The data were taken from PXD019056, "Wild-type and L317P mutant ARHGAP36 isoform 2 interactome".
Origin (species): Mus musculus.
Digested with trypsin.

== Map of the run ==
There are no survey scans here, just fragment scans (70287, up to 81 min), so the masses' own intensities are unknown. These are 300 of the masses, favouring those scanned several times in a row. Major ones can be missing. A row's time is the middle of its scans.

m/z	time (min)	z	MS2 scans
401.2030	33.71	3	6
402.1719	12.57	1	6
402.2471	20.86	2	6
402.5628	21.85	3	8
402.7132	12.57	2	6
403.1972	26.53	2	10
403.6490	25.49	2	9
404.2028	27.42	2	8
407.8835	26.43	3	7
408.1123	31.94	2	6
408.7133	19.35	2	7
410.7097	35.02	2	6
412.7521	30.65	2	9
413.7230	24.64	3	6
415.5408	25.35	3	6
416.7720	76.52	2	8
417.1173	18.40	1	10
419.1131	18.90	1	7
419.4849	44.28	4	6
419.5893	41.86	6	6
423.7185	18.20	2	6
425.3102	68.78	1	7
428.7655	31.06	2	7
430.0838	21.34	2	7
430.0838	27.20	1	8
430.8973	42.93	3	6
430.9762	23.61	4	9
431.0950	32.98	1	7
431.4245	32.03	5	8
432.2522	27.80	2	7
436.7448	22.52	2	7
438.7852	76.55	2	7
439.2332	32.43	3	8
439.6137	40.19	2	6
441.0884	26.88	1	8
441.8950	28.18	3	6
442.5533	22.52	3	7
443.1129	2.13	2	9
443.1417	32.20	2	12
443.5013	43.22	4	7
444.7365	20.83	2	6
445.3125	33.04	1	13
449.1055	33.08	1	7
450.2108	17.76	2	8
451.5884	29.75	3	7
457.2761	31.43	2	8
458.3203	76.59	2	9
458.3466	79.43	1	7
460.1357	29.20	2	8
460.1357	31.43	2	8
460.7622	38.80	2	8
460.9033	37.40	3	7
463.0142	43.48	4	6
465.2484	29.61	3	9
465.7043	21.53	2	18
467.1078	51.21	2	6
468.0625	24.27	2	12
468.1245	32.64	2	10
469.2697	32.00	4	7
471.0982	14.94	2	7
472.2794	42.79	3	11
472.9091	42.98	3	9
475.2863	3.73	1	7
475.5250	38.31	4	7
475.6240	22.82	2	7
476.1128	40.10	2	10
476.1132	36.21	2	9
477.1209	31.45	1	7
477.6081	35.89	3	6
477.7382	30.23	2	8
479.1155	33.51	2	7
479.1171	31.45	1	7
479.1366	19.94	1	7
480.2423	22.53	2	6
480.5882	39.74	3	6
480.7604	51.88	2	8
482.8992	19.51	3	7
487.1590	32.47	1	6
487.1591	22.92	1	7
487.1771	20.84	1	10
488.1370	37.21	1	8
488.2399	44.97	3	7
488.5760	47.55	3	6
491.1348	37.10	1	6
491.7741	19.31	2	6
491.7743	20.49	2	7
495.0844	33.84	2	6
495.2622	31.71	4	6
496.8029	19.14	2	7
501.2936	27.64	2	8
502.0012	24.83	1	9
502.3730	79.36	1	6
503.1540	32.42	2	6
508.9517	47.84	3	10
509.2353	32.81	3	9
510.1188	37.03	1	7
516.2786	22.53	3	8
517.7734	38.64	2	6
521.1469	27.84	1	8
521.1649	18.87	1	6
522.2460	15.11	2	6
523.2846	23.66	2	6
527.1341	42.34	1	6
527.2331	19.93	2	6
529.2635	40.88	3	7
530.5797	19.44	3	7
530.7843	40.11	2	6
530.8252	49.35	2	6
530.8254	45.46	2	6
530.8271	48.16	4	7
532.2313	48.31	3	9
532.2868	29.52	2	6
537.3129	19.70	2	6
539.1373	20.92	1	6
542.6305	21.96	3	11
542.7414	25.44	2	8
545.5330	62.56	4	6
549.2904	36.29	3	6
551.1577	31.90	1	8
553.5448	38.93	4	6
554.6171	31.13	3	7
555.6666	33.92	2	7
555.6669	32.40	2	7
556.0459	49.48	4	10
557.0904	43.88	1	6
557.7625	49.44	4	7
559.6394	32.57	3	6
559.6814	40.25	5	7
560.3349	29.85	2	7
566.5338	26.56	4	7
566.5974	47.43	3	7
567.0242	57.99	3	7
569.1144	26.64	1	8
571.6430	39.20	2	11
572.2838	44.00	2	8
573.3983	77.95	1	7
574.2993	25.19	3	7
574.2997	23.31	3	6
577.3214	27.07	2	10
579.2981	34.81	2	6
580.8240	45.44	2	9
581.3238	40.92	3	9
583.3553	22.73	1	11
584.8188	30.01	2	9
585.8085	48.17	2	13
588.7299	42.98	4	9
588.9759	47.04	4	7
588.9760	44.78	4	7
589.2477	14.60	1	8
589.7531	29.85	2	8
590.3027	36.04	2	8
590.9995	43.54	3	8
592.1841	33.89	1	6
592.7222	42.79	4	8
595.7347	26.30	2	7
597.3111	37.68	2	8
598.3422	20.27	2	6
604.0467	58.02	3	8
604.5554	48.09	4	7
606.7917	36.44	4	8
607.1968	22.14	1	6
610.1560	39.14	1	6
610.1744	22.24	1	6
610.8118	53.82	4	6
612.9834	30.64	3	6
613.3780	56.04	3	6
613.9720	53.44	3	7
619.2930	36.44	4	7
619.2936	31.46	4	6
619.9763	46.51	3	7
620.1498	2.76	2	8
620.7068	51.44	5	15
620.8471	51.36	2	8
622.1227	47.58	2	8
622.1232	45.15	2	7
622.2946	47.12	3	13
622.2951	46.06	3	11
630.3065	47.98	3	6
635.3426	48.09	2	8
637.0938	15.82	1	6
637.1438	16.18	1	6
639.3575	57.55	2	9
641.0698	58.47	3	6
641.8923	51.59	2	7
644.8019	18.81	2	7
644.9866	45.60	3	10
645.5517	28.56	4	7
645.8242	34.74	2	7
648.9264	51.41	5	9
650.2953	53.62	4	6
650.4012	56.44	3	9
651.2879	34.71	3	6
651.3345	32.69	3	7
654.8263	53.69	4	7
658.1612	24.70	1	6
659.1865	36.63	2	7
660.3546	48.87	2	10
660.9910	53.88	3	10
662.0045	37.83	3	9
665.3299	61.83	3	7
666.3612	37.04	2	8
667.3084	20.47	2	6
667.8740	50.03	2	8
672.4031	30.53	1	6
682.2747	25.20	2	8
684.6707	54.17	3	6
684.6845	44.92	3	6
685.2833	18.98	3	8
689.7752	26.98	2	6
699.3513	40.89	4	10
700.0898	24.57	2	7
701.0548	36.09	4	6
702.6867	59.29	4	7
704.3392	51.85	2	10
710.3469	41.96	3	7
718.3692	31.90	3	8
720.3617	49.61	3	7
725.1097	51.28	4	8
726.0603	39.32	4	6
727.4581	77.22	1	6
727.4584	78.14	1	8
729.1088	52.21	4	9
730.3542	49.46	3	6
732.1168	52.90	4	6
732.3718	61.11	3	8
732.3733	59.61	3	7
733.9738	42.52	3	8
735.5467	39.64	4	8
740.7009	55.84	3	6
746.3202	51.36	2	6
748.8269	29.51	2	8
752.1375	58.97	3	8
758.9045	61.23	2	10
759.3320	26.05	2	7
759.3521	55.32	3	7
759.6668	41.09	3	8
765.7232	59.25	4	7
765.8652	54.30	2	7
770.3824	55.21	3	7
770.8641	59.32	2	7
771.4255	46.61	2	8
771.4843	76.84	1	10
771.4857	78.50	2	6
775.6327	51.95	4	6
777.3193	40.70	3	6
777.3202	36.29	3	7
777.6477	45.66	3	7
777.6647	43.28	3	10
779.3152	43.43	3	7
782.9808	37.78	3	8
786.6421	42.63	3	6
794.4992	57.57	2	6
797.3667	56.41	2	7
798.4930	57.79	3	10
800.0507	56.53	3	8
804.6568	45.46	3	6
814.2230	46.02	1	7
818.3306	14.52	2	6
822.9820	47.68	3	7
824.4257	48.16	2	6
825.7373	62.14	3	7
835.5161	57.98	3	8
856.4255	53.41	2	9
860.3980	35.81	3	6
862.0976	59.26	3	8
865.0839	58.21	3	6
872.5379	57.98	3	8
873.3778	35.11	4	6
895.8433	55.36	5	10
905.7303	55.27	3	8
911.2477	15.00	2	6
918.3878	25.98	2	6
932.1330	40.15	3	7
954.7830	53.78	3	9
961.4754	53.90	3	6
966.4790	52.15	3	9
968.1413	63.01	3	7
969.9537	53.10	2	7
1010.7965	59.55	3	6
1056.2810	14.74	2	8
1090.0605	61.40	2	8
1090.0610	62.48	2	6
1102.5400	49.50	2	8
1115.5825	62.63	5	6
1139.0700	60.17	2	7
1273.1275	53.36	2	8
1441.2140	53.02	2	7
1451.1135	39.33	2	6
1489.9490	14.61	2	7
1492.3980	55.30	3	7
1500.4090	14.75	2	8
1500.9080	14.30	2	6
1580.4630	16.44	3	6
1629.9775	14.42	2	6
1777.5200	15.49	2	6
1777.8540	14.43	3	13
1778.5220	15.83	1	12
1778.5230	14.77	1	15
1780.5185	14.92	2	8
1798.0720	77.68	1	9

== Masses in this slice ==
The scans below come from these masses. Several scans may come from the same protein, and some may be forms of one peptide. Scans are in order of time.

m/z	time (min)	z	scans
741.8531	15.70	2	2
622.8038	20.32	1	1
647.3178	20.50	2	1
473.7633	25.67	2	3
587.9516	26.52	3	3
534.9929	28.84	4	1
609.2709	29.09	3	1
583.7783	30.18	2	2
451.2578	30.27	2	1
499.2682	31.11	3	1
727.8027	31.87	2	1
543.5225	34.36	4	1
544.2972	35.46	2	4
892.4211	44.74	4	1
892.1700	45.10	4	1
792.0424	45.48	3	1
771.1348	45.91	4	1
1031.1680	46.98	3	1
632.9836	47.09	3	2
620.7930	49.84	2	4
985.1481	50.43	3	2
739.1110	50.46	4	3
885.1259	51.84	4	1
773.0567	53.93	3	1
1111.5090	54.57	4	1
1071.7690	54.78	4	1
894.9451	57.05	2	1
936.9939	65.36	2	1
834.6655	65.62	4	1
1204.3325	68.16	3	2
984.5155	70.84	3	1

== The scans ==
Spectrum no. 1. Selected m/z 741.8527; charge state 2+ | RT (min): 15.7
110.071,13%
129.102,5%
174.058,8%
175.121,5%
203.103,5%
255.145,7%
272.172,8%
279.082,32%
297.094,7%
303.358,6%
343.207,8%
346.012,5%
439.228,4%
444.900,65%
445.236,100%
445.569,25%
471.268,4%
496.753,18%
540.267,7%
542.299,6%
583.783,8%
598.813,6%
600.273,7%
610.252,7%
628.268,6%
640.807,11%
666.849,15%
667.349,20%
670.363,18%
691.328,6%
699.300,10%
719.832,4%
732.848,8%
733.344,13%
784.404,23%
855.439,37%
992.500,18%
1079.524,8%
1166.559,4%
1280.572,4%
Candidate: TTNSSHANGAAQAPR
Probability correct: 0.99
Could also be: none found
From: E3 ubiquitin-protein ligase UBR5 (Ubr5, Q80TP3)
What each peak is: 855.439 y9, 784.404 y8, 496.753 y10²⁺, 992.500 y10, 670.363 y7, 110.071 immonium H, 733.344 p-NH3²⁺, 640.807 y13²⁺, 699.300 b7, 1079.524 y11, 732.848 p-H2O²⁺, 343.207 y3, 583.783 y12²⁺, 272.172 y2, 600.273 a6, 255.145 y2-NH3, 610.252 b6-H2O, 540.267 y11²⁺, 628.268 b6, 691.328 y14²⁺, 542.299 y5, 203.103 b2, 175.121 y1, 1166.559 y12, 471.268 y4

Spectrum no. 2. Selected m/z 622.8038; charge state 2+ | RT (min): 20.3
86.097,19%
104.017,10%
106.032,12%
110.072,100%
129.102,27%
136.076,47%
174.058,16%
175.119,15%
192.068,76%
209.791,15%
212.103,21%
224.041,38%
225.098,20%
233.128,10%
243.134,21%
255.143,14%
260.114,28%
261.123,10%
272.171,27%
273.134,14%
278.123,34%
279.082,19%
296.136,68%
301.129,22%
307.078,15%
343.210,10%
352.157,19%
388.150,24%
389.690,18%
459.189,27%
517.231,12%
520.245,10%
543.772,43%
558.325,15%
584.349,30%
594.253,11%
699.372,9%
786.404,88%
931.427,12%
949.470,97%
Candidate: ASHYSDQLAPR
Probability correct: 0.99
Could also be: none found
From: Protein transport protein Sec16A (Sec16a, E9QAT4)
What each peak is: 110.072 immonium H, 949.470 y8, 786.404 y7, 296.136 b3, 136.076 immonium Y, 543.772 y9²⁺, 278.123 b3-H2O, 584.349 y5, 272.171 y2, 301.129 HY internal, 225.098 SH internal, 86.097 immonium L/I, 175.119 y1, 255.143 y2-NH3, 273.134 HY-CO internal, 343.210 y3, 699.372 y6

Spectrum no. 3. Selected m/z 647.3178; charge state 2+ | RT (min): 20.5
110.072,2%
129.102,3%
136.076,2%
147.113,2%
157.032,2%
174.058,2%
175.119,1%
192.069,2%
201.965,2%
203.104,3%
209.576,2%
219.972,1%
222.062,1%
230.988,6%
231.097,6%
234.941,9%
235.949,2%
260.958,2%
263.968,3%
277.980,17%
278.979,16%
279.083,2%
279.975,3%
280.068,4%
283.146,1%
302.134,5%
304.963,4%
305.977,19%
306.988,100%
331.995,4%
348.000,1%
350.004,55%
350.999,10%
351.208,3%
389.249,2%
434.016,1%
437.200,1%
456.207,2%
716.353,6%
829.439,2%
Candidate: TEAYLPDDKNK
Probability correct: 0.90
Could also be: none found
From: Protein transport protein Sec16A (Sec16a, E9QAT4)
What each peak is: 231.097 b2, 716.353 y6, 302.134 b3, 203.104 a2, 129.102 y1-H2O, 136.076 immonium Y, 829.439 y7, 389.249 y3, 147.113 y1

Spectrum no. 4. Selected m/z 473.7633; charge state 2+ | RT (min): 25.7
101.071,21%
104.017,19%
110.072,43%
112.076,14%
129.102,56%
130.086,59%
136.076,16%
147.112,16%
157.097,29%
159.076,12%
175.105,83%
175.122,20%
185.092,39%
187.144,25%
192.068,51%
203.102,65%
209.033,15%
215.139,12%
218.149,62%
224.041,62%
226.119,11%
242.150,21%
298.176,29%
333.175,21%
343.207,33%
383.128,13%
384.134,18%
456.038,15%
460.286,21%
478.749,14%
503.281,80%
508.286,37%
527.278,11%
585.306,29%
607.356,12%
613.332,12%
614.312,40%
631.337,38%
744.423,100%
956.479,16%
Candidate: TTLQGLDAK
Probability correct: 0.99
Could also be: none found
From: IQ motif containing GTPase activating protein 3 (Iqgap3, F8VQ29)
What each peak is: 744.423 y7, 175.105 a2, 503.281 y5, 203.102 b2, 218.149 y2, 130.086 y1-NH3, 129.102 y1-H2O, 614.312 y6-NH3, 185.092 b2-H2O, 631.337 y6, 298.176 b3-H2O, 187.144 TL-CO internal, 242.150 LQ internal, 333.175 y3, 101.071 immonium Q, 147.112 y1, 215.139 TL internal, 613.332 y6-H2O

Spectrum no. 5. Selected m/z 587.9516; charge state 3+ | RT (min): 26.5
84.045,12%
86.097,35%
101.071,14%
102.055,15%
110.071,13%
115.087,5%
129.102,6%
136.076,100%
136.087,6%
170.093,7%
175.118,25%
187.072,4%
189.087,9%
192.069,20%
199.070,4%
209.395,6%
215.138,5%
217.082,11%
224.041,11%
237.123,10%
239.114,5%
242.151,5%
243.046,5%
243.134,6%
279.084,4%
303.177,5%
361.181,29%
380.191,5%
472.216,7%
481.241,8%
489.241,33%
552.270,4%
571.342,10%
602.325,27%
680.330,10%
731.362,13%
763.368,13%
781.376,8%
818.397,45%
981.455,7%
Candidate: LEHTAQTYSELQGER
Probability correct: 0.99
Could also be: none found
From: E3 ubiquitin-protein ligase UBR5 (Ubr5, Q80TP3)
What each peak is: 136.076 immonium Y, 818.397 y7, 86.097 immonium L/I, 489.241 y4, 361.181 y3, 602.325 y5, 175.118 y1, 102.055 immonium E, 101.071 immonium Q, 110.071 immonium H, 763.368 b7-H2O, 731.362 y6, 84.045 immonium E-H2O, 217.082 SE internal, 680.330 b6, 189.087 SE-CO internal, 481.241 b4, 781.376 b7, 981.455 y8, 472.216 y4-NH3, 243.134 b2, 215.138 a2, 242.151 LQ internal, 239.114 HT internal, 380.191 b3, 199.070 SE-H2O internal, 187.072 GE internal, 552.270 b5

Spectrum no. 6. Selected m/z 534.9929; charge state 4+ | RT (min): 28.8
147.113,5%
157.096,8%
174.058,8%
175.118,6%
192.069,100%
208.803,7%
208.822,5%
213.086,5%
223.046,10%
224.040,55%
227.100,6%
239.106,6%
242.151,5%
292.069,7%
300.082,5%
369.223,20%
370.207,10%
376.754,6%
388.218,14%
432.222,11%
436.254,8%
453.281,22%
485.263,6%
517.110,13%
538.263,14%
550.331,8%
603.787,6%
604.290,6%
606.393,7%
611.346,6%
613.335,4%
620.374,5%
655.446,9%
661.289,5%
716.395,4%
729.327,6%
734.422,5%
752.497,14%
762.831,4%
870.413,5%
Candidate: KTASPEDSDMPDHDLEPPR
Probability correct: 0.99
Could also be: none found
From: E3 ubiquitin-protein ligase UBR5 (Ubr5, Q80TP3)
What each peak is: 369.223 y3, 388.218 b4, 538.263 y9²⁺, 432.222 y7²⁺, 370.207 b4-H2O, 175.118 y1, 611.346 y5, 604.290 y10²⁺ iso1, 729.327 b7, 485.263 b5, 603.787 y10²⁺, 661.289 y11²⁺

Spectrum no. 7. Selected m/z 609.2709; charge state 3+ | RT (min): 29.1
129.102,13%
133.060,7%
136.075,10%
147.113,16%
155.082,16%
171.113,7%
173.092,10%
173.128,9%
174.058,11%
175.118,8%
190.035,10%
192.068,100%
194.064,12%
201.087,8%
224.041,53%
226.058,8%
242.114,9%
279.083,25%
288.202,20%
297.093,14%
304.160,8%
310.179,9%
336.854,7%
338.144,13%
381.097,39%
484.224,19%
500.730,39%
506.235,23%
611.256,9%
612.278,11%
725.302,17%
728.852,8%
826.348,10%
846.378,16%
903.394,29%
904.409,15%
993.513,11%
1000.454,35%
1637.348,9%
Candidate: AEHC[+71.0371]VNTPGSFQC[+71.0371]YK
Probability correct: 0.99
Could also be: none found
From: Fibulin-2 (Fbln2, P37889)
What each peak is: 500.730 y8²⁺, 1000.454 y8, 903.394 y7, 484.224 y3, 725.302 b6, 147.113 y1, 846.378 y6, 338.144 b3, 129.102 y1-H2O, 612.278 y4, 136.075 immonium Y, 173.092 a2, 826.348 b7, 242.114 PGS internal, 611.256 b5, 310.179 y2, 201.087 b2

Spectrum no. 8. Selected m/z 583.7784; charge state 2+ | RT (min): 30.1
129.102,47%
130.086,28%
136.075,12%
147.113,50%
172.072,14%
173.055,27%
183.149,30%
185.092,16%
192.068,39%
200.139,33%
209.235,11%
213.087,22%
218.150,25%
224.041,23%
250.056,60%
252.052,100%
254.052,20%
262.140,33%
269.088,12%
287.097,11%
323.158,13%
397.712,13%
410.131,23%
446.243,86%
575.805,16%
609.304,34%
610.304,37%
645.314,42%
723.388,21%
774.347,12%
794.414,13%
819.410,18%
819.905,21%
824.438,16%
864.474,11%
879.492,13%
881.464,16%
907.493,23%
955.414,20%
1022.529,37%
Candidate: DGNGTIYPMAK
Probability correct: 0.99
Could also be: none found
From: E3 ubiquitin-protein ligase UBR5 (Ubr5, Q80TP3)
What each peak is: 446.243 y4, 147.113 y1, 129.102 y1-H2O, 609.304 y5, 200.139 y2-H2O, 130.086 y1-NH3, 173.055 b2, 218.150 y2, 269.088 b3-H2O, 136.075 immonium Y, 287.097 b3

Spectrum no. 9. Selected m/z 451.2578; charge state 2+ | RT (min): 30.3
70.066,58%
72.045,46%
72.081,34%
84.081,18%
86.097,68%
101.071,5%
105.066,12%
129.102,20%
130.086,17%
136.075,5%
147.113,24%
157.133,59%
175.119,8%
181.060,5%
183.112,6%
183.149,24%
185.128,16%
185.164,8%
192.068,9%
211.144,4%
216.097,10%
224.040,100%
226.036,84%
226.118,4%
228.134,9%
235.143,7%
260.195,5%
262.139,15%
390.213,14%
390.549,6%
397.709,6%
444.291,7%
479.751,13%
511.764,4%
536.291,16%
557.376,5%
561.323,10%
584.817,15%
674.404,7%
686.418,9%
Candidate: SQELGLVR
Probability correct: 0.80
Could also be: none found
From: IQ motif containing GTPase activating protein 3 (Iqgap3, F8VQ29), if the peptide is right
What each peak is: 86.097 immonium L/I, 72.081 immonium V, 216.097 b2, 686.418 y6, 175.119 y1, 444.291 y4, 557.376 y5, 101.071 immonium Q

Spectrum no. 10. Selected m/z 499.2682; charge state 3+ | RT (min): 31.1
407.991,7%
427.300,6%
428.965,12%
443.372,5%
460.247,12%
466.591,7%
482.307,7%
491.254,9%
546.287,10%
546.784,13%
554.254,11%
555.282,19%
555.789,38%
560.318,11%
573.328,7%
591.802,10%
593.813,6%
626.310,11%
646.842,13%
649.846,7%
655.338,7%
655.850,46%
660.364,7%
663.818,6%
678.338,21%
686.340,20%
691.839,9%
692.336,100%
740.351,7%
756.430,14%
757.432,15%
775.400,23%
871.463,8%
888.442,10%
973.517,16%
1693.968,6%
Candidate: SVSIHTDPVHIYK
Probability correct: 0.99
Could also be: none found
From: IQ motif containing GTPase activating protein 3 (Iqgap3, F8VQ29)
What each peak is: 555.282 y9²⁺, 756.430 y6, 546.784 y9-NH3²⁺, 646.842 y11-NH3²⁺, 560.318 y4, 546.287 y9-H2O²⁺, 871.463 y7, 740.351 b7, 655.338 y11²⁺, 593.813 b11²⁺

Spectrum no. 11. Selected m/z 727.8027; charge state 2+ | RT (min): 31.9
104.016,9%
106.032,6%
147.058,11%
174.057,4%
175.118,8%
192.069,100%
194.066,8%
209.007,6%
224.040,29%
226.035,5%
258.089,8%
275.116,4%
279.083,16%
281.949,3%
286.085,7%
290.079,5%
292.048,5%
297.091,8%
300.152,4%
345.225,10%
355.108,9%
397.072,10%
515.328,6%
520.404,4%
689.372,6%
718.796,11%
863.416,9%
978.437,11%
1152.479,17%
Candidate: QC[+71.0371]C[+71.0371]DC[+71.0371]C[+71.0371]GLGLR
Probability correct: 0.99
Could also be: none found
From: Fibulin-2 (Fbln2, P37889)
What each peak is: 1152.479 y9, 718.796 p-H2O²⁺, 978.437 y8, 345.225 y3, 863.416 y7, 175.118 y1, 286.085 b2-NH3, 515.328 y5, 689.372 y6, 275.116 a2

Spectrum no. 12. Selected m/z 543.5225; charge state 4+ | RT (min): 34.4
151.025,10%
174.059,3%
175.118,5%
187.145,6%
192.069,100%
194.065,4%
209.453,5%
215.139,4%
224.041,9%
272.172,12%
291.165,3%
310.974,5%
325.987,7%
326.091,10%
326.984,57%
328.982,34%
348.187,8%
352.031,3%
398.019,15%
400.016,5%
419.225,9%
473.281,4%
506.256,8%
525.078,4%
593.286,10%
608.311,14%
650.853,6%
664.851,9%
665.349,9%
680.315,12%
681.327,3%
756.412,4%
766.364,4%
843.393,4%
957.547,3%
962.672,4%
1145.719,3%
Candidate: KEDLFGRPSQGLYSSSAGSGK
Probability correct: 0.90
Could also be: none found
From: E3 ubiquitin-protein ligase UBR5 (Ubr5, Q80TP3)
What each peak is: 608.311 b11²⁺, 680.315 y8, 593.286 y7, 665.349 b12²⁺ iso1, 664.851 b12²⁺, 419.225 y5, 506.256 y6, 348.187 y4, 843.393 y9, 291.165 y3

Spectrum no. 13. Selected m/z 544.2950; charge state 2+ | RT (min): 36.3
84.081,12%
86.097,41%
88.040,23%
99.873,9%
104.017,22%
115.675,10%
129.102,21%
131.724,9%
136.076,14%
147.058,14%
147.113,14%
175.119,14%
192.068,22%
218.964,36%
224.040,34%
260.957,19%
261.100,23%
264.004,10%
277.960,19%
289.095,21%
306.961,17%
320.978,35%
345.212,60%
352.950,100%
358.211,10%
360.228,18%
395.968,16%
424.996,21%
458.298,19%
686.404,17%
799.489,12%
Candidate: NC[+71.0371]LEVLPTK
Probability correct: 0.99
Could also be: none found
From: E3 ubiquitin-protein ligase UBR5 (Ubr5, Q80TP3)
What each peak is: 345.212 y3, 86.097 immonium L/I, 261.100 a2, 289.095 b2, 129.102 y1-H2O, 458.298 y4, 686.404 y6, 147.113 y1, 799.489 y7, 84.081 immonium K-NH3

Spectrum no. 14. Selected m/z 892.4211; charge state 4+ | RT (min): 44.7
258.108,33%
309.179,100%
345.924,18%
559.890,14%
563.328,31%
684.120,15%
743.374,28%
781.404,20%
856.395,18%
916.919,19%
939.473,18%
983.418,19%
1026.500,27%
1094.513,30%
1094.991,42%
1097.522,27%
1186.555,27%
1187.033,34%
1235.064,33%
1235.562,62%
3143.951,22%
Candidate: QEPVKTEMGPPPSPASTC[+71.0371]SDASSIASSASMPYKR via the M+1 peak
Probability correct: 0.90
Could also be: none found
From: E3 ubiquitin-protein ligase UBR5 (Ubr5, Q80TP3)
What each peak is: 1235.562 b24²⁺ iso1, 258.108 b2, 1235.064 b24²⁺, 563.328 y4, 1094.513 y21²⁺, 1026.500 y9, 1186.555 y23²⁺, 1097.522 b10, 781.404 y6, 939.473 y8

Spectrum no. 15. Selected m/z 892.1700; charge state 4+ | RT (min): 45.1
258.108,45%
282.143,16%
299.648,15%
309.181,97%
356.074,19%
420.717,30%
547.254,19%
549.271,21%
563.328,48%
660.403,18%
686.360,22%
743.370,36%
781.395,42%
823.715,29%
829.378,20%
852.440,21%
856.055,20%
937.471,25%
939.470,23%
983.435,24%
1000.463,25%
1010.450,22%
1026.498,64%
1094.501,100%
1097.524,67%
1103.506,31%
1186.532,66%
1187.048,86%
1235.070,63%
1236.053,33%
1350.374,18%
Candidate: QEPVKTEMGPPPSPASTC[+71.0371]SDASSIASSASMPYKR
Probability correct: 0.90
Could also be: none found
From: E3 ubiquitin-protein ligase UBR5 (Ubr5, Q80TP3)
What each peak is: 1094.501 y21²⁺, 1097.524 b10, 1186.532 y23²⁺, 1026.498 y9, 1235.070 b24²⁺, 563.328 y4, 258.108 b2, 781.395 y6, 1103.506 y32³⁺, 823.715 y24³⁺, 1000.463 b9, 983.435 b9-NH3, 939.470 y8, 1010.450 y19²⁺, 852.440 y7, 549.271 b10²⁺, 856.055 y25³⁺, 282.143 PPS internal

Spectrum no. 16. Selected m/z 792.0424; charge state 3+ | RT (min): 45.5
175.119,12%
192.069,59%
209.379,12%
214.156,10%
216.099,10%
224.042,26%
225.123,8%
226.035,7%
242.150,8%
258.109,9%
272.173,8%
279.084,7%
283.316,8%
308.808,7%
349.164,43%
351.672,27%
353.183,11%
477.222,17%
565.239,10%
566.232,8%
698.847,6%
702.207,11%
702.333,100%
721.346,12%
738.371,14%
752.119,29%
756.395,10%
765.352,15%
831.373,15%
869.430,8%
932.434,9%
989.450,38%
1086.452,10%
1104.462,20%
Candidate: QIQEGTVLWSQDGTEPQQC[+71.0371]R
Probability correct: 0.99
Could also be: none found
From: Protein transport protein Sec16A (Sec16a, E9QAT4)
What each peak is: 702.333 y5, 349.164 y2, 989.450 y8, 351.672 y5²⁺, 1104.462 y9, 477.222 y3, 831.373 y6, 738.371 b7-H2O, 175.119 y1, 353.183 b3-NH3, 756.395 b7, 216.099 SQ internal, 1086.452 y9-H2O, 214.156 a2, 258.109 QE internal, 932.434 y7, 242.150 b2, 225.123 b2-NH3

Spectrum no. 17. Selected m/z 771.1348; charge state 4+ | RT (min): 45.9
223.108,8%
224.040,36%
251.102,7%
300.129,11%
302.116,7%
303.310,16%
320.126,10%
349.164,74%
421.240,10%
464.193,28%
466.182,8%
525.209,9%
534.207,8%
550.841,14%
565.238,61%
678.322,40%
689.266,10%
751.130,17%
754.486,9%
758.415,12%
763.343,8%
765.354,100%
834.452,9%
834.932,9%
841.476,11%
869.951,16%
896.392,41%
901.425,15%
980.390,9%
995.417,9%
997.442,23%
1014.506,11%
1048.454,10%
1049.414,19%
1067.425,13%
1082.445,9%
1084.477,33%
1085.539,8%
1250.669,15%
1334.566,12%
Candidate: KEGEEQSLLAEEADSSKPGPSAPDVAAQLK
Probability correct: 0.60
Could also be: none found
From: E3 ubiquitin-protein ligase UBR5 (Ubr5, Q80TP3), if the peptide is right
What each peak is: 765.354 b14²⁺, 869.951 y18²⁺, 901.425 b8, 1250.669 y13, 1014.506 b9, 841.476 y8, 421.240 y8²⁺, 1085.539 b10
Likely co-fragmented peptide: NGQTNC[+71.0371]YQSYSTMSITDC[+71.0371]R, 3+, precursor 771.98. Ions: 300.129 b3, 349.164 y2, 464.193 y3, 565.238 y4, 678.322 y5, 689.266 b6, 896.392 y7, 980.390 b8, 997.442 y8, 1067.425 b9, 1084.477 y9, 1334.566 y11

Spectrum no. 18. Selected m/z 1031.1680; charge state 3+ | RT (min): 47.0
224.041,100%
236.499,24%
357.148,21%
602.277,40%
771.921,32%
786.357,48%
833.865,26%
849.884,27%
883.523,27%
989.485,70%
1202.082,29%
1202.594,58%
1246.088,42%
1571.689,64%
Candidate: SESAQVSPNTIPLPVPQPNTC[+71.0371]KDNGPC[+71.0371]R
Probability correct: 0.60
Could also be: none found
From: Fibulin-2 (Fbln2, P37889), if the peptide is right
What each peak is: 989.485 y17²⁺, 1571.689 y13, 1202.594 y21²⁺ iso1, 786.357 b8, 602.277 b6, 1202.082 y21²⁺

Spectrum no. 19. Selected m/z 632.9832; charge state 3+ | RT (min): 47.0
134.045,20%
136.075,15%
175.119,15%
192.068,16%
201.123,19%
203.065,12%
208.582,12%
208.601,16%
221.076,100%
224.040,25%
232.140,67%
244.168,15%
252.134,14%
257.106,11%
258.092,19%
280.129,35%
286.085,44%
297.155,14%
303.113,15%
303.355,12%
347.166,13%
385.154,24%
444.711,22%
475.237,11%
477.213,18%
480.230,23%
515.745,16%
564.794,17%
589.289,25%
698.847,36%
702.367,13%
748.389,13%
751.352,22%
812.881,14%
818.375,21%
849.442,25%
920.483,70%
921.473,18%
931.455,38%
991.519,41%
Candidate: QC[+71.0371]VVGPNHAAFLLEDGR
Probability correct: 0.99
Could also be: none found
From: E3 ubiquitin-protein ligase UBR5 (Ubr5, Q80TP3)
What each peak is: 920.483 y8, 232.140 y2, 286.085 b2-NH3, 991.519 y9, 698.847 y13²⁺, 589.289 y5, 849.442 y7, 385.154 b3-NH3, 480.230 b9-H2O²⁺, 751.352 b7-H2O, 444.711 b8-H2O²⁺, 564.794 y10²⁺, 515.745 b10-H2O²⁺, 303.113 b2, 175.119 y1, 347.166 y3, 702.367 y6, 748.389 y14²⁺

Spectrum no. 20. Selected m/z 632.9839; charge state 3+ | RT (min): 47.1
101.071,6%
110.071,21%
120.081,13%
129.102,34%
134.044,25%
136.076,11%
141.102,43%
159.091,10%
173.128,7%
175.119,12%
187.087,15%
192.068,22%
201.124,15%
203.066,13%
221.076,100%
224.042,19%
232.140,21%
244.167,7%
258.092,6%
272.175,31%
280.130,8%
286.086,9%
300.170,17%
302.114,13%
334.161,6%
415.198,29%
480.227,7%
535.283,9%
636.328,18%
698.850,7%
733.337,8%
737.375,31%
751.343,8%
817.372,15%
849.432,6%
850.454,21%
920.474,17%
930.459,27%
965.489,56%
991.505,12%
Same precursor as scan 19 and at about the same time. Recurring here: scan 19's y1, y2, y7, y8, y9 and y13²⁺.
Candidate: QC[+71.0371]VVGPNHAAFLLEDGR
Probability correct: 0.90
Could also be: none found
From: E3 ubiquitin-protein ligase UBR5 (Ubr5, Q80TP3)
What each peak is: 110.071 immonium H, 232.140 y2, 920.474 y8, 120.081 immonium F, 991.505 y9, 175.119 y1, 286.086 b2-NH3, 751.343 b7-H2O, 480.227 b9-H2O²⁺, 698.850 y13²⁺, 849.432 y7, 101.071 a1
Likely co-fragmented peptide: LWDLTTGTTTR, 2+, precursor 632.83. Ions: 300.170 b2, 415.198 b3, 535.283 y5, 636.328 y6, 737.375 y7, 850.454 y8, 965.489 y9

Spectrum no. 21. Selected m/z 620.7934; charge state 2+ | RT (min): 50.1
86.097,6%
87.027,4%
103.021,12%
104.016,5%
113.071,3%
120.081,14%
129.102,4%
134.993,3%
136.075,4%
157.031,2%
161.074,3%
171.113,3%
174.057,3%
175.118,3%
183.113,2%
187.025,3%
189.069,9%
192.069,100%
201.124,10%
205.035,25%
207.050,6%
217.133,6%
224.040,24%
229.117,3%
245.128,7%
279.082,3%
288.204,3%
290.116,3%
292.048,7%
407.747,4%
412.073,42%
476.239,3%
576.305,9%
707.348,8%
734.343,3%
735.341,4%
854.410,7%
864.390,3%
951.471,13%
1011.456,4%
Candidate: GMTPFMSAVSGR
Probability correct: 0.99
Could also be: none found
From: E3 ubiquitin-protein ligase UBR5 (Ubr5, Q80TP3)
What each peak is: 120.081 immonium F, 951.471 y9, 189.069 b2, 576.305 y6, 707.348 y7, 854.410 y8, 476.239 y9²⁺, 290.116 b3, 161.074 a2, 175.118 y1

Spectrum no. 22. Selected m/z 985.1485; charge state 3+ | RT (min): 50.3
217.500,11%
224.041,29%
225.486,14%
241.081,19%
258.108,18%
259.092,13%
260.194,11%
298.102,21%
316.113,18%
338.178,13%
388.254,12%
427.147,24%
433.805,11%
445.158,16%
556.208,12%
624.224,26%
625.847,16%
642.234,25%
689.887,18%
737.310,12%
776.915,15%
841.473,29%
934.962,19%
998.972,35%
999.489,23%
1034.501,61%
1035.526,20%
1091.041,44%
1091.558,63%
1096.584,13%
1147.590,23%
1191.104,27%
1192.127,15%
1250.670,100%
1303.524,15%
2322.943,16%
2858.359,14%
Candidate: EGEEQSLLAEEADSSKPGPSAPDVAAQLK
Probability correct: 0.90
Could also be: none found
From: E3 ubiquitin-protein ligase UBR5 (Ubr5, Q80TP3)
What each peak is: 1250.670 y13, 1034.501 y21²⁺, 1091.041 y22²⁺, 998.972 y20²⁺, 841.473 y8, 1191.104 y24²⁺, 642.234 b6-H2O, 427.147 b4-H2O, 1147.590 y23²⁺, 298.102 b3-H2O, 241.081 EE-H2O internal, 258.108 EQ internal, 316.113 b3, 689.887 y14²⁺, 445.158 b4, 625.847 y13²⁺, 776.915 y16²⁺, 259.092 EE internal, 1096.584 y11, 388.254 y3, 260.194 y2

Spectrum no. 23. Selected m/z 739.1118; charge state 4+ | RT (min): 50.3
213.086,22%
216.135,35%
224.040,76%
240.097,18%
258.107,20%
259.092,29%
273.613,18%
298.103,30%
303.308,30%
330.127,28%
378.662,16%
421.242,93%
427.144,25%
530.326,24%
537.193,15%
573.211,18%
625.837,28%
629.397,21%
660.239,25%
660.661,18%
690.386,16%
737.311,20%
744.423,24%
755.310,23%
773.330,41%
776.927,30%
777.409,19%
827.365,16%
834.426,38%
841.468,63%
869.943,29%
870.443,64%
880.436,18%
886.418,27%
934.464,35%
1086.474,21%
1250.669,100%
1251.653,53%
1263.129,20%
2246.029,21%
Same neutral mass as scan 22, at another charge and at about the same time. Shared peaks include scan 22's y8, y13, y13²⁺ and y16²⁺.
Candidate: EGEEQSLLAEEADSSKPGPSAPDVAAQLK
Probability correct: 0.90
Could also be: none found
From: E3 ubiquitin-protein ligase UBR5 (Ubr5, Q80TP3)
What each peak is: 1250.669 y13, 421.242 y8²⁺, 841.468 y8, 773.330 b7, 834.426 y17²⁺, 934.464 y19²⁺, 216.135 SK internal, 298.103 b3-H2O, 776.927 y16²⁺, 869.943 y18²⁺, 259.092 EE internal, 625.837 y13²⁺, 330.127 AEE internal, 886.418 b8, 660.239 b6, 427.144 b4-H2O, 744.423 y7, 530.326 y5, 755.310 b7-H2O, 213.086 PD internal, 629.397 y6, 1086.474 b10, 258.107 EQ internal, 240.097 EQ-H2O internal, 573.211 b5

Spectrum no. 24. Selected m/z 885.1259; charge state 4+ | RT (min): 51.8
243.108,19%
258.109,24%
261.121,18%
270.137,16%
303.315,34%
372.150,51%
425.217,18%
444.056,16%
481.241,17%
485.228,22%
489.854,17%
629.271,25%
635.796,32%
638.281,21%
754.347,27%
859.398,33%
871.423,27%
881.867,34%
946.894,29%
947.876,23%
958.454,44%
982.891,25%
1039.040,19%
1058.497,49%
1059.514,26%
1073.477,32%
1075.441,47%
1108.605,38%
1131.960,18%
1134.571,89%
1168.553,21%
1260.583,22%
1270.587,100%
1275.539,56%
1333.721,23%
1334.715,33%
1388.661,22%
Candidate: IEHTYTGGVDSDLGEAMSDC[+71.0371]DPDGPLMC[+71.0371]HTTK
Probability correct: 0.90
Could also be: none found
From: 116 kDa U5 small nuclear ribonucleoprotein component (Eftud2, O08810)
What each peak is: 1270.587 y11, 1275.539 b12, 1058.497 y9, 1075.441 y19²⁺, 958.454 b9, 859.398 b8, 635.796 y11²⁺, 1073.477 b10, 946.894 y16²⁺, 629.271 b12-H2O²⁺, 258.109 GEA internal, 638.281 b12²⁺, 1131.960 y20²⁺, 481.241 b4

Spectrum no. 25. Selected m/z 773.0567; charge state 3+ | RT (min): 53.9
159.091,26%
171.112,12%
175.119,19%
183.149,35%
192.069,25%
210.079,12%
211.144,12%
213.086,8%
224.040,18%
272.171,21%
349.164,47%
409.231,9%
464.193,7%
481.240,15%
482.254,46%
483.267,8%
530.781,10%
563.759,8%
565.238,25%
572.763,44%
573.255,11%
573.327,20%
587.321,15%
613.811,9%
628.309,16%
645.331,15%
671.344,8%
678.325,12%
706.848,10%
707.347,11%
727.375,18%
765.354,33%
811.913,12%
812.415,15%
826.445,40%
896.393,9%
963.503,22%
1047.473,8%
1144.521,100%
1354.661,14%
Candidate: [+42.0106]-TSIHFVVHPLPGTEDQLNDR
Probability correct: 0.99
Could also be: none found
From: E3 ubiquitin-protein ligase UBR5 (Ubr5, Q80TP3)
What each peak is: 1144.521 y10, 482.254 b8²⁺, 572.763 y10²⁺, 826.445 b7, 183.149 PL-CO internal, 963.503 b8, 175.119 y1, 727.375 b6, 628.309 b5, 645.331 y5, 587.321 b10²⁺, 481.240 b4, 1354.661 y12, 211.144 PL internal, 530.781 b9²⁺, 563.759 y10-H2O²⁺, 1047.473 y9, 213.086 b2-H2O

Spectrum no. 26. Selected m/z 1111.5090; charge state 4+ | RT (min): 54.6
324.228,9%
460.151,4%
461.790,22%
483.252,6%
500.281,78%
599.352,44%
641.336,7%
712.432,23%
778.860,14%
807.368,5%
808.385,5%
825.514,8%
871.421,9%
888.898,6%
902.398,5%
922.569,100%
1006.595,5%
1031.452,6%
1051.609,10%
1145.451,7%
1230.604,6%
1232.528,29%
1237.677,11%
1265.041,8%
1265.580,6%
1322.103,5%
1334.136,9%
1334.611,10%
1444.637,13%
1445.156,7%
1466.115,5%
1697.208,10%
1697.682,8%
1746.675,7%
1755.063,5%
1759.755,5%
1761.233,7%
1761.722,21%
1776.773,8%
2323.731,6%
Candidate: VRAEGQSC[+71.0371]ESNPNLGYPC[+71.0371]NHVMLSC[+71.0371]C[+71.0371]EGEEPLIVPEVR
Probability correct: 0.90
Could also be: none found
From: Fibulin-2 (Fbln2, P37889)
What each peak is: 922.569 y8, 500.281 y4, 599.352 y5, 1232.528 b11, 712.432 y6, 461.790 y8²⁺, 1761.722 b30²⁺ iso1, 778.860 b14²⁺, 1237.677 y11, 1051.609 y9, 324.228 PLI internal, 1334.136 y22²⁺, 1776.773 b16, 825.514 y7, 1265.041 b22²⁺, 1761.233 b30²⁺, 641.336 b6, 1031.452 b9, 483.252 y4-NH3, 888.898 b16²⁺, 1759.755 b16-NH3, 807.368 b15²⁺

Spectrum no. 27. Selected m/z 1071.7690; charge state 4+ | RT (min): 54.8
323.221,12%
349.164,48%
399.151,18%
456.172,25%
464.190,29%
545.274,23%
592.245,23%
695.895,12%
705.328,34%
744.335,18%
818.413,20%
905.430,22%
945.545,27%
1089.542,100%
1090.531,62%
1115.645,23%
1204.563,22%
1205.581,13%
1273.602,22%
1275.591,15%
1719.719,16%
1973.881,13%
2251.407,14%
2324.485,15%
Candidate: VLKVDGAYVAVKFPGTSTNTTC[+71.0371]QNSSGPDADPSSLLQDC[+71.0371]R
Probability correct: 0.90
Could also be: none found
From: E3 ubiquitin-protein ligase UBR5 (Ubr5, Q80TP3)
What each peak is: 1089.542 y9, 349.164 y2, 705.328 y5, 464.190 y3, 945.545 b9, 545.274 y9²⁺, 1115.645 b11, 592.245 y4, 1204.563 y10, 818.413 y6, 399.151 PDAD internal, 744.335 y13²⁺, 1275.591 y11, 695.895 b13²⁺

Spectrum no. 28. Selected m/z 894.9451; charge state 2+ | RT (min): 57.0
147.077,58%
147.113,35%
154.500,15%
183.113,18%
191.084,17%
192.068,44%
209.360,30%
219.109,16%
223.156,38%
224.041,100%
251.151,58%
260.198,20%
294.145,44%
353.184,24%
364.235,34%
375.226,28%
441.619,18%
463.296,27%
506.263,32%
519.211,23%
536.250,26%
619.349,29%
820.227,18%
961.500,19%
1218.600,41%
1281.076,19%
Candidate: SNQQLEQDLNLMDIK
Probability correct: 0.99
Could also be: none found
From: IQ motif containing GTPase activating protein 3 (Iqgap3, F8VQ29)
What each peak is: 1218.600 y10, 147.113 y1, 506.263 y4, 619.349 y5, 375.226 y3, 260.198 y2, 961.500 y8

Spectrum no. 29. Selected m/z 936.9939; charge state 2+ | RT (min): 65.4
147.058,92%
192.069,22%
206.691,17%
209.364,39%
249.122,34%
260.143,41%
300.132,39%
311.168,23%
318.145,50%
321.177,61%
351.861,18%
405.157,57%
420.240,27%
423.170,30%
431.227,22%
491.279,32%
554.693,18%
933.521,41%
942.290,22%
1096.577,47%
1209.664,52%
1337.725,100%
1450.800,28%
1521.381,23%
Candidate: FTC[+71.0371]IGALYSELLAVSSK
Probability correct: 0.99
Could also be: none found
From: E3 ubiquitin-protein ligase UBR5 (Ubr5, Q80TP3)
What each peak is: 1337.725 y13, 321.177 y3, 405.157 b3-H2O, 1209.664 y11, 1096.577 y10, 933.521 y9, 249.122 b2, 491.279 y5, 423.170 b3, 1450.800 y14, 420.240 y4

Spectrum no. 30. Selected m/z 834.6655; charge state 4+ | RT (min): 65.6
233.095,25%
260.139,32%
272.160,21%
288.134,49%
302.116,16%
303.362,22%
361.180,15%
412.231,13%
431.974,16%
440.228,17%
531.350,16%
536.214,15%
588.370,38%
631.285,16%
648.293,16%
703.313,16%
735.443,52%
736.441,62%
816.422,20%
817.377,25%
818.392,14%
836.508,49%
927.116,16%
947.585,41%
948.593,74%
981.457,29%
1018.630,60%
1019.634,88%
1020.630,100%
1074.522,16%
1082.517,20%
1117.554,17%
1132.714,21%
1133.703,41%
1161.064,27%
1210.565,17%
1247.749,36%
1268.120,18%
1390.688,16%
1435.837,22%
Relative to scan 5, this peptide measures about 1573.80 Da heavier. Shared peaks include scan 5's y3, y7 and y8.
Candidate: VATWVDETLSSVASKLEHTAQTYSELQGER
Probability correct: 0.90
Could also be: none found
From: E3 ubiquitin-protein ligase UBR5 (Ubr5, Q80TP3)
What each peak is: 981.457 y8, 1161.064 y21²⁺, 272.160 b3, 1082.517 y9, 1268.120 y23²⁺, 1117.554 y20²⁺, 440.228 b4-H2O, 1210.565 y10, 927.116 y25³⁺, 361.180 y3, 818.392 y7

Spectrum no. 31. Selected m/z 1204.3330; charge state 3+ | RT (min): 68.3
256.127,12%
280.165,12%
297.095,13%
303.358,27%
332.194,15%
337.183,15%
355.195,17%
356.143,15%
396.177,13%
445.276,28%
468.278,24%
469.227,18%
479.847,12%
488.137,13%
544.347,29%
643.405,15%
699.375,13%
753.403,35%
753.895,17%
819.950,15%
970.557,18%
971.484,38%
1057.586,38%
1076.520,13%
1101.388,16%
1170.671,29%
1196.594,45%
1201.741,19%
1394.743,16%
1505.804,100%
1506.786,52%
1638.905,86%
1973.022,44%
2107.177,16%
Candidate: DRGSGLLGSQPQPVIPASVIPEELISQAQVVLQGK
Probability correct: 0.90
Could also be: none found
From: E3 ubiquitin-protein ligase UBR5 (Ubr5, Q80TP3)
What each peak is: 1505.804 b15, 1638.905 y15, 1196.594 b12, 971.484 b10, 1057.586 y10, 753.403 b15²⁺, 544.347 y5, 1170.671 y11, 445.276 y4, 468.278 PASVI internal, 469.227 IPEE internal, 970.557 y9, 355.195 PASV internal, 356.143 PEE internal, 332.194 y3, 643.405 y6, 819.950 y15²⁺, 699.375 b7, 256.127 PAS internal

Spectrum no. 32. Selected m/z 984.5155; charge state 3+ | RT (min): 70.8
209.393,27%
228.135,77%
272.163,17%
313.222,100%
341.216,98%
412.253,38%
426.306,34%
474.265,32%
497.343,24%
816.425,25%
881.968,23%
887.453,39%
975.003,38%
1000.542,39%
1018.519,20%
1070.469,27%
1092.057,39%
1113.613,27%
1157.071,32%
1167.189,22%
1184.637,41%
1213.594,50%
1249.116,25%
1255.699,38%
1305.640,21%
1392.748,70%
Candidate: IGGILANEFSADEAAVHAAILAINDAVER via the M+1 peak
Probability correct: 0.99
Could also be: none found
From: IQ motif containing GTPase activating protein 3 (Iqgap3, F8VQ29)
What each peak is: 313.222 a4, 341.216 b4, 228.135 b3, 1392.748 y13, 1213.594 y23²⁺, 887.453 y8, 1000.542 y9, 1092.057 y21²⁺, 975.003 y19²⁺, 412.253 ILAN internal, 1255.699 y12, 474.265 y4, 1113.613 y10, 1249.116 y24²⁺, 816.425 y7, 881.968 y17²⁺, 1305.640 y25²⁺, 1018.519 y20²⁺

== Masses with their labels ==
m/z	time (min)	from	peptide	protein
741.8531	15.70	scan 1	TTNSSHANGAAQAPR	Ubr5
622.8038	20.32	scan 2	ASHYSDQLAPR	Sec16a
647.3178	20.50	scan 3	TEAYLPDDKNK	Sec16a
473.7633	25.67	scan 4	TTLQGLDAK	Iqgap3
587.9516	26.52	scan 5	LEHTAQTYSELQGER	Ubr5
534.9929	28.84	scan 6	KTASPEDSDMPDHDLEPPR	Ubr5
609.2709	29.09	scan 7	AEHC[+71.0371]VNTPGSFQC[+71.0371]YK	Fbln2
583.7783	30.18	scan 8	DGNGTIYPMAK	Ubr5
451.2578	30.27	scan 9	SQELGLVR (uncertain)	Iqgap3, if the peptide is right
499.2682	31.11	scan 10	SVSIHTDPVHIYK	Iqgap3
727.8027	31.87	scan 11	QC[+71.0371]C[+71.0371]DC[+71.0371]C[+71.0371]GLGLR	Fbln2
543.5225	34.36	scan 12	KEDLFGRPSQGLYSSSAGSGK	Ubr5
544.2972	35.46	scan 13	NC[+71.0371]LEVLPTK	Ubr5
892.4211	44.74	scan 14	QEPVKTEMGPPPSPASTC[+71.0371]SDASSIASSASMPYKR via the M+1 peak	Ubr5
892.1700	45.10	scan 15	QEPVKTEMGPPPSPASTC[+71.0371]SDASSIASSASMPYKR	Ubr5
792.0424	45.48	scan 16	QIQEGTVLWSQDGTEPQQC[+71.0371]R	Sec16a
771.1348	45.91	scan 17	KEGEEQSLLAEEADSSKPGPSAPDVAAQLK (uncertain)	Ubr5, if the peptide is right
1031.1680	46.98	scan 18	SESAQVSPNTIPLPVPQPNTC[+71.0371]KDNGPC[+71.0371]R (uncertain)	Fbln2, if the peptide is right
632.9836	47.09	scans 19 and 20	QC[+71.0371]VVGPNHAAFLLEDGR	Ubr5
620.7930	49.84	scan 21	GMTPFMSAVSGR	Ubr5
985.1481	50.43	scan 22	EGEEQSLLAEEADSSKPGPSAPDVAAQLK	Ubr5
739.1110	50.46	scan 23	EGEEQSLLAEEADSSKPGPSAPDVAAQLK	Ubr5
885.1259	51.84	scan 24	IEHTYTGGVDSDLGEAMSDC[+71.0371]DPDGPLMC[+71.0371]HTTK	Eftud2
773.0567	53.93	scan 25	[+42.0106]-TSIHFVVHPLPGTEDQLNDR	Ubr5
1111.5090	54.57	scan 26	VRAEGQSC[+71.0371]ESNPNLGYPC[+71.0371]NHVMLSC[+71.0371]C[+71.0371]EGEEPLIVPEVR	Fbln2
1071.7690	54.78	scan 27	VLKVDGAYVAVKFPGTSTNTTC[+71.0371]QNSSGPDADPSSLLQDC[+71.0371]R	Ubr5
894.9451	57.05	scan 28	SNQQLEQDLNLMDIK	Iqgap3
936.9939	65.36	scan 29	FTC[+71.0371]IGALYSELLAVSSK	Ubr5
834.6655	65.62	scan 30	VATWVDETLSSVASKLEHTAQTYSELQGER	Ubr5
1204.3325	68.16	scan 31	DRGSGLLGSQPQPVIPASVIPEELISQAQVVLQGK	Ubr5
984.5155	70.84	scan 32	IGGILANEFSADEAAVHAAILAINDAVER via the M+1 peak	Iqgap3

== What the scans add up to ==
- Scans 1, 5, 6, 8, 12, 13, 14, 15, 19, 20, 21, 22, 23, 25, 27, 29, 30 and 31: 15 peptides of E3 ubiquitin-protein ligase UBR5 (Ubr5, Q80TP3). These scans cover residues 2-21, 50-66, 166-200, 365-381, 437-466, 594-627, 664-703, 808-818, 1107-1118, 1299-1317, 1692-1706, 2057-2077, 2087-2095 and 2115-2143 of its 2792 residues. Scan 17 may belong here too.
- Scans 2, 3 and 16: 3 peptides of Protein transport protein Sec16A (Sec16a, E9QAT4). These scans cover residues 1241-1251, 1901-1920 and 2139-2149 of its 2357 residues.
- Scans 4, 10, 28 and 32: 4 peptides of IQ motif containing GTPase activating protein 3 (Iqgap3, F8VQ29). These scans cover residues 192-220, 888-902, 1069-1081 and 1490-1498 of its 1632 residues. Scan 9 may belong here too.
- Scans 7, 11 and 26: 3 peptides of Fibulin-2 (Fbln2, P37889). These scans cover residues 507-555 and 770-784 of its 1221 residues. Scan 18 may belong here too.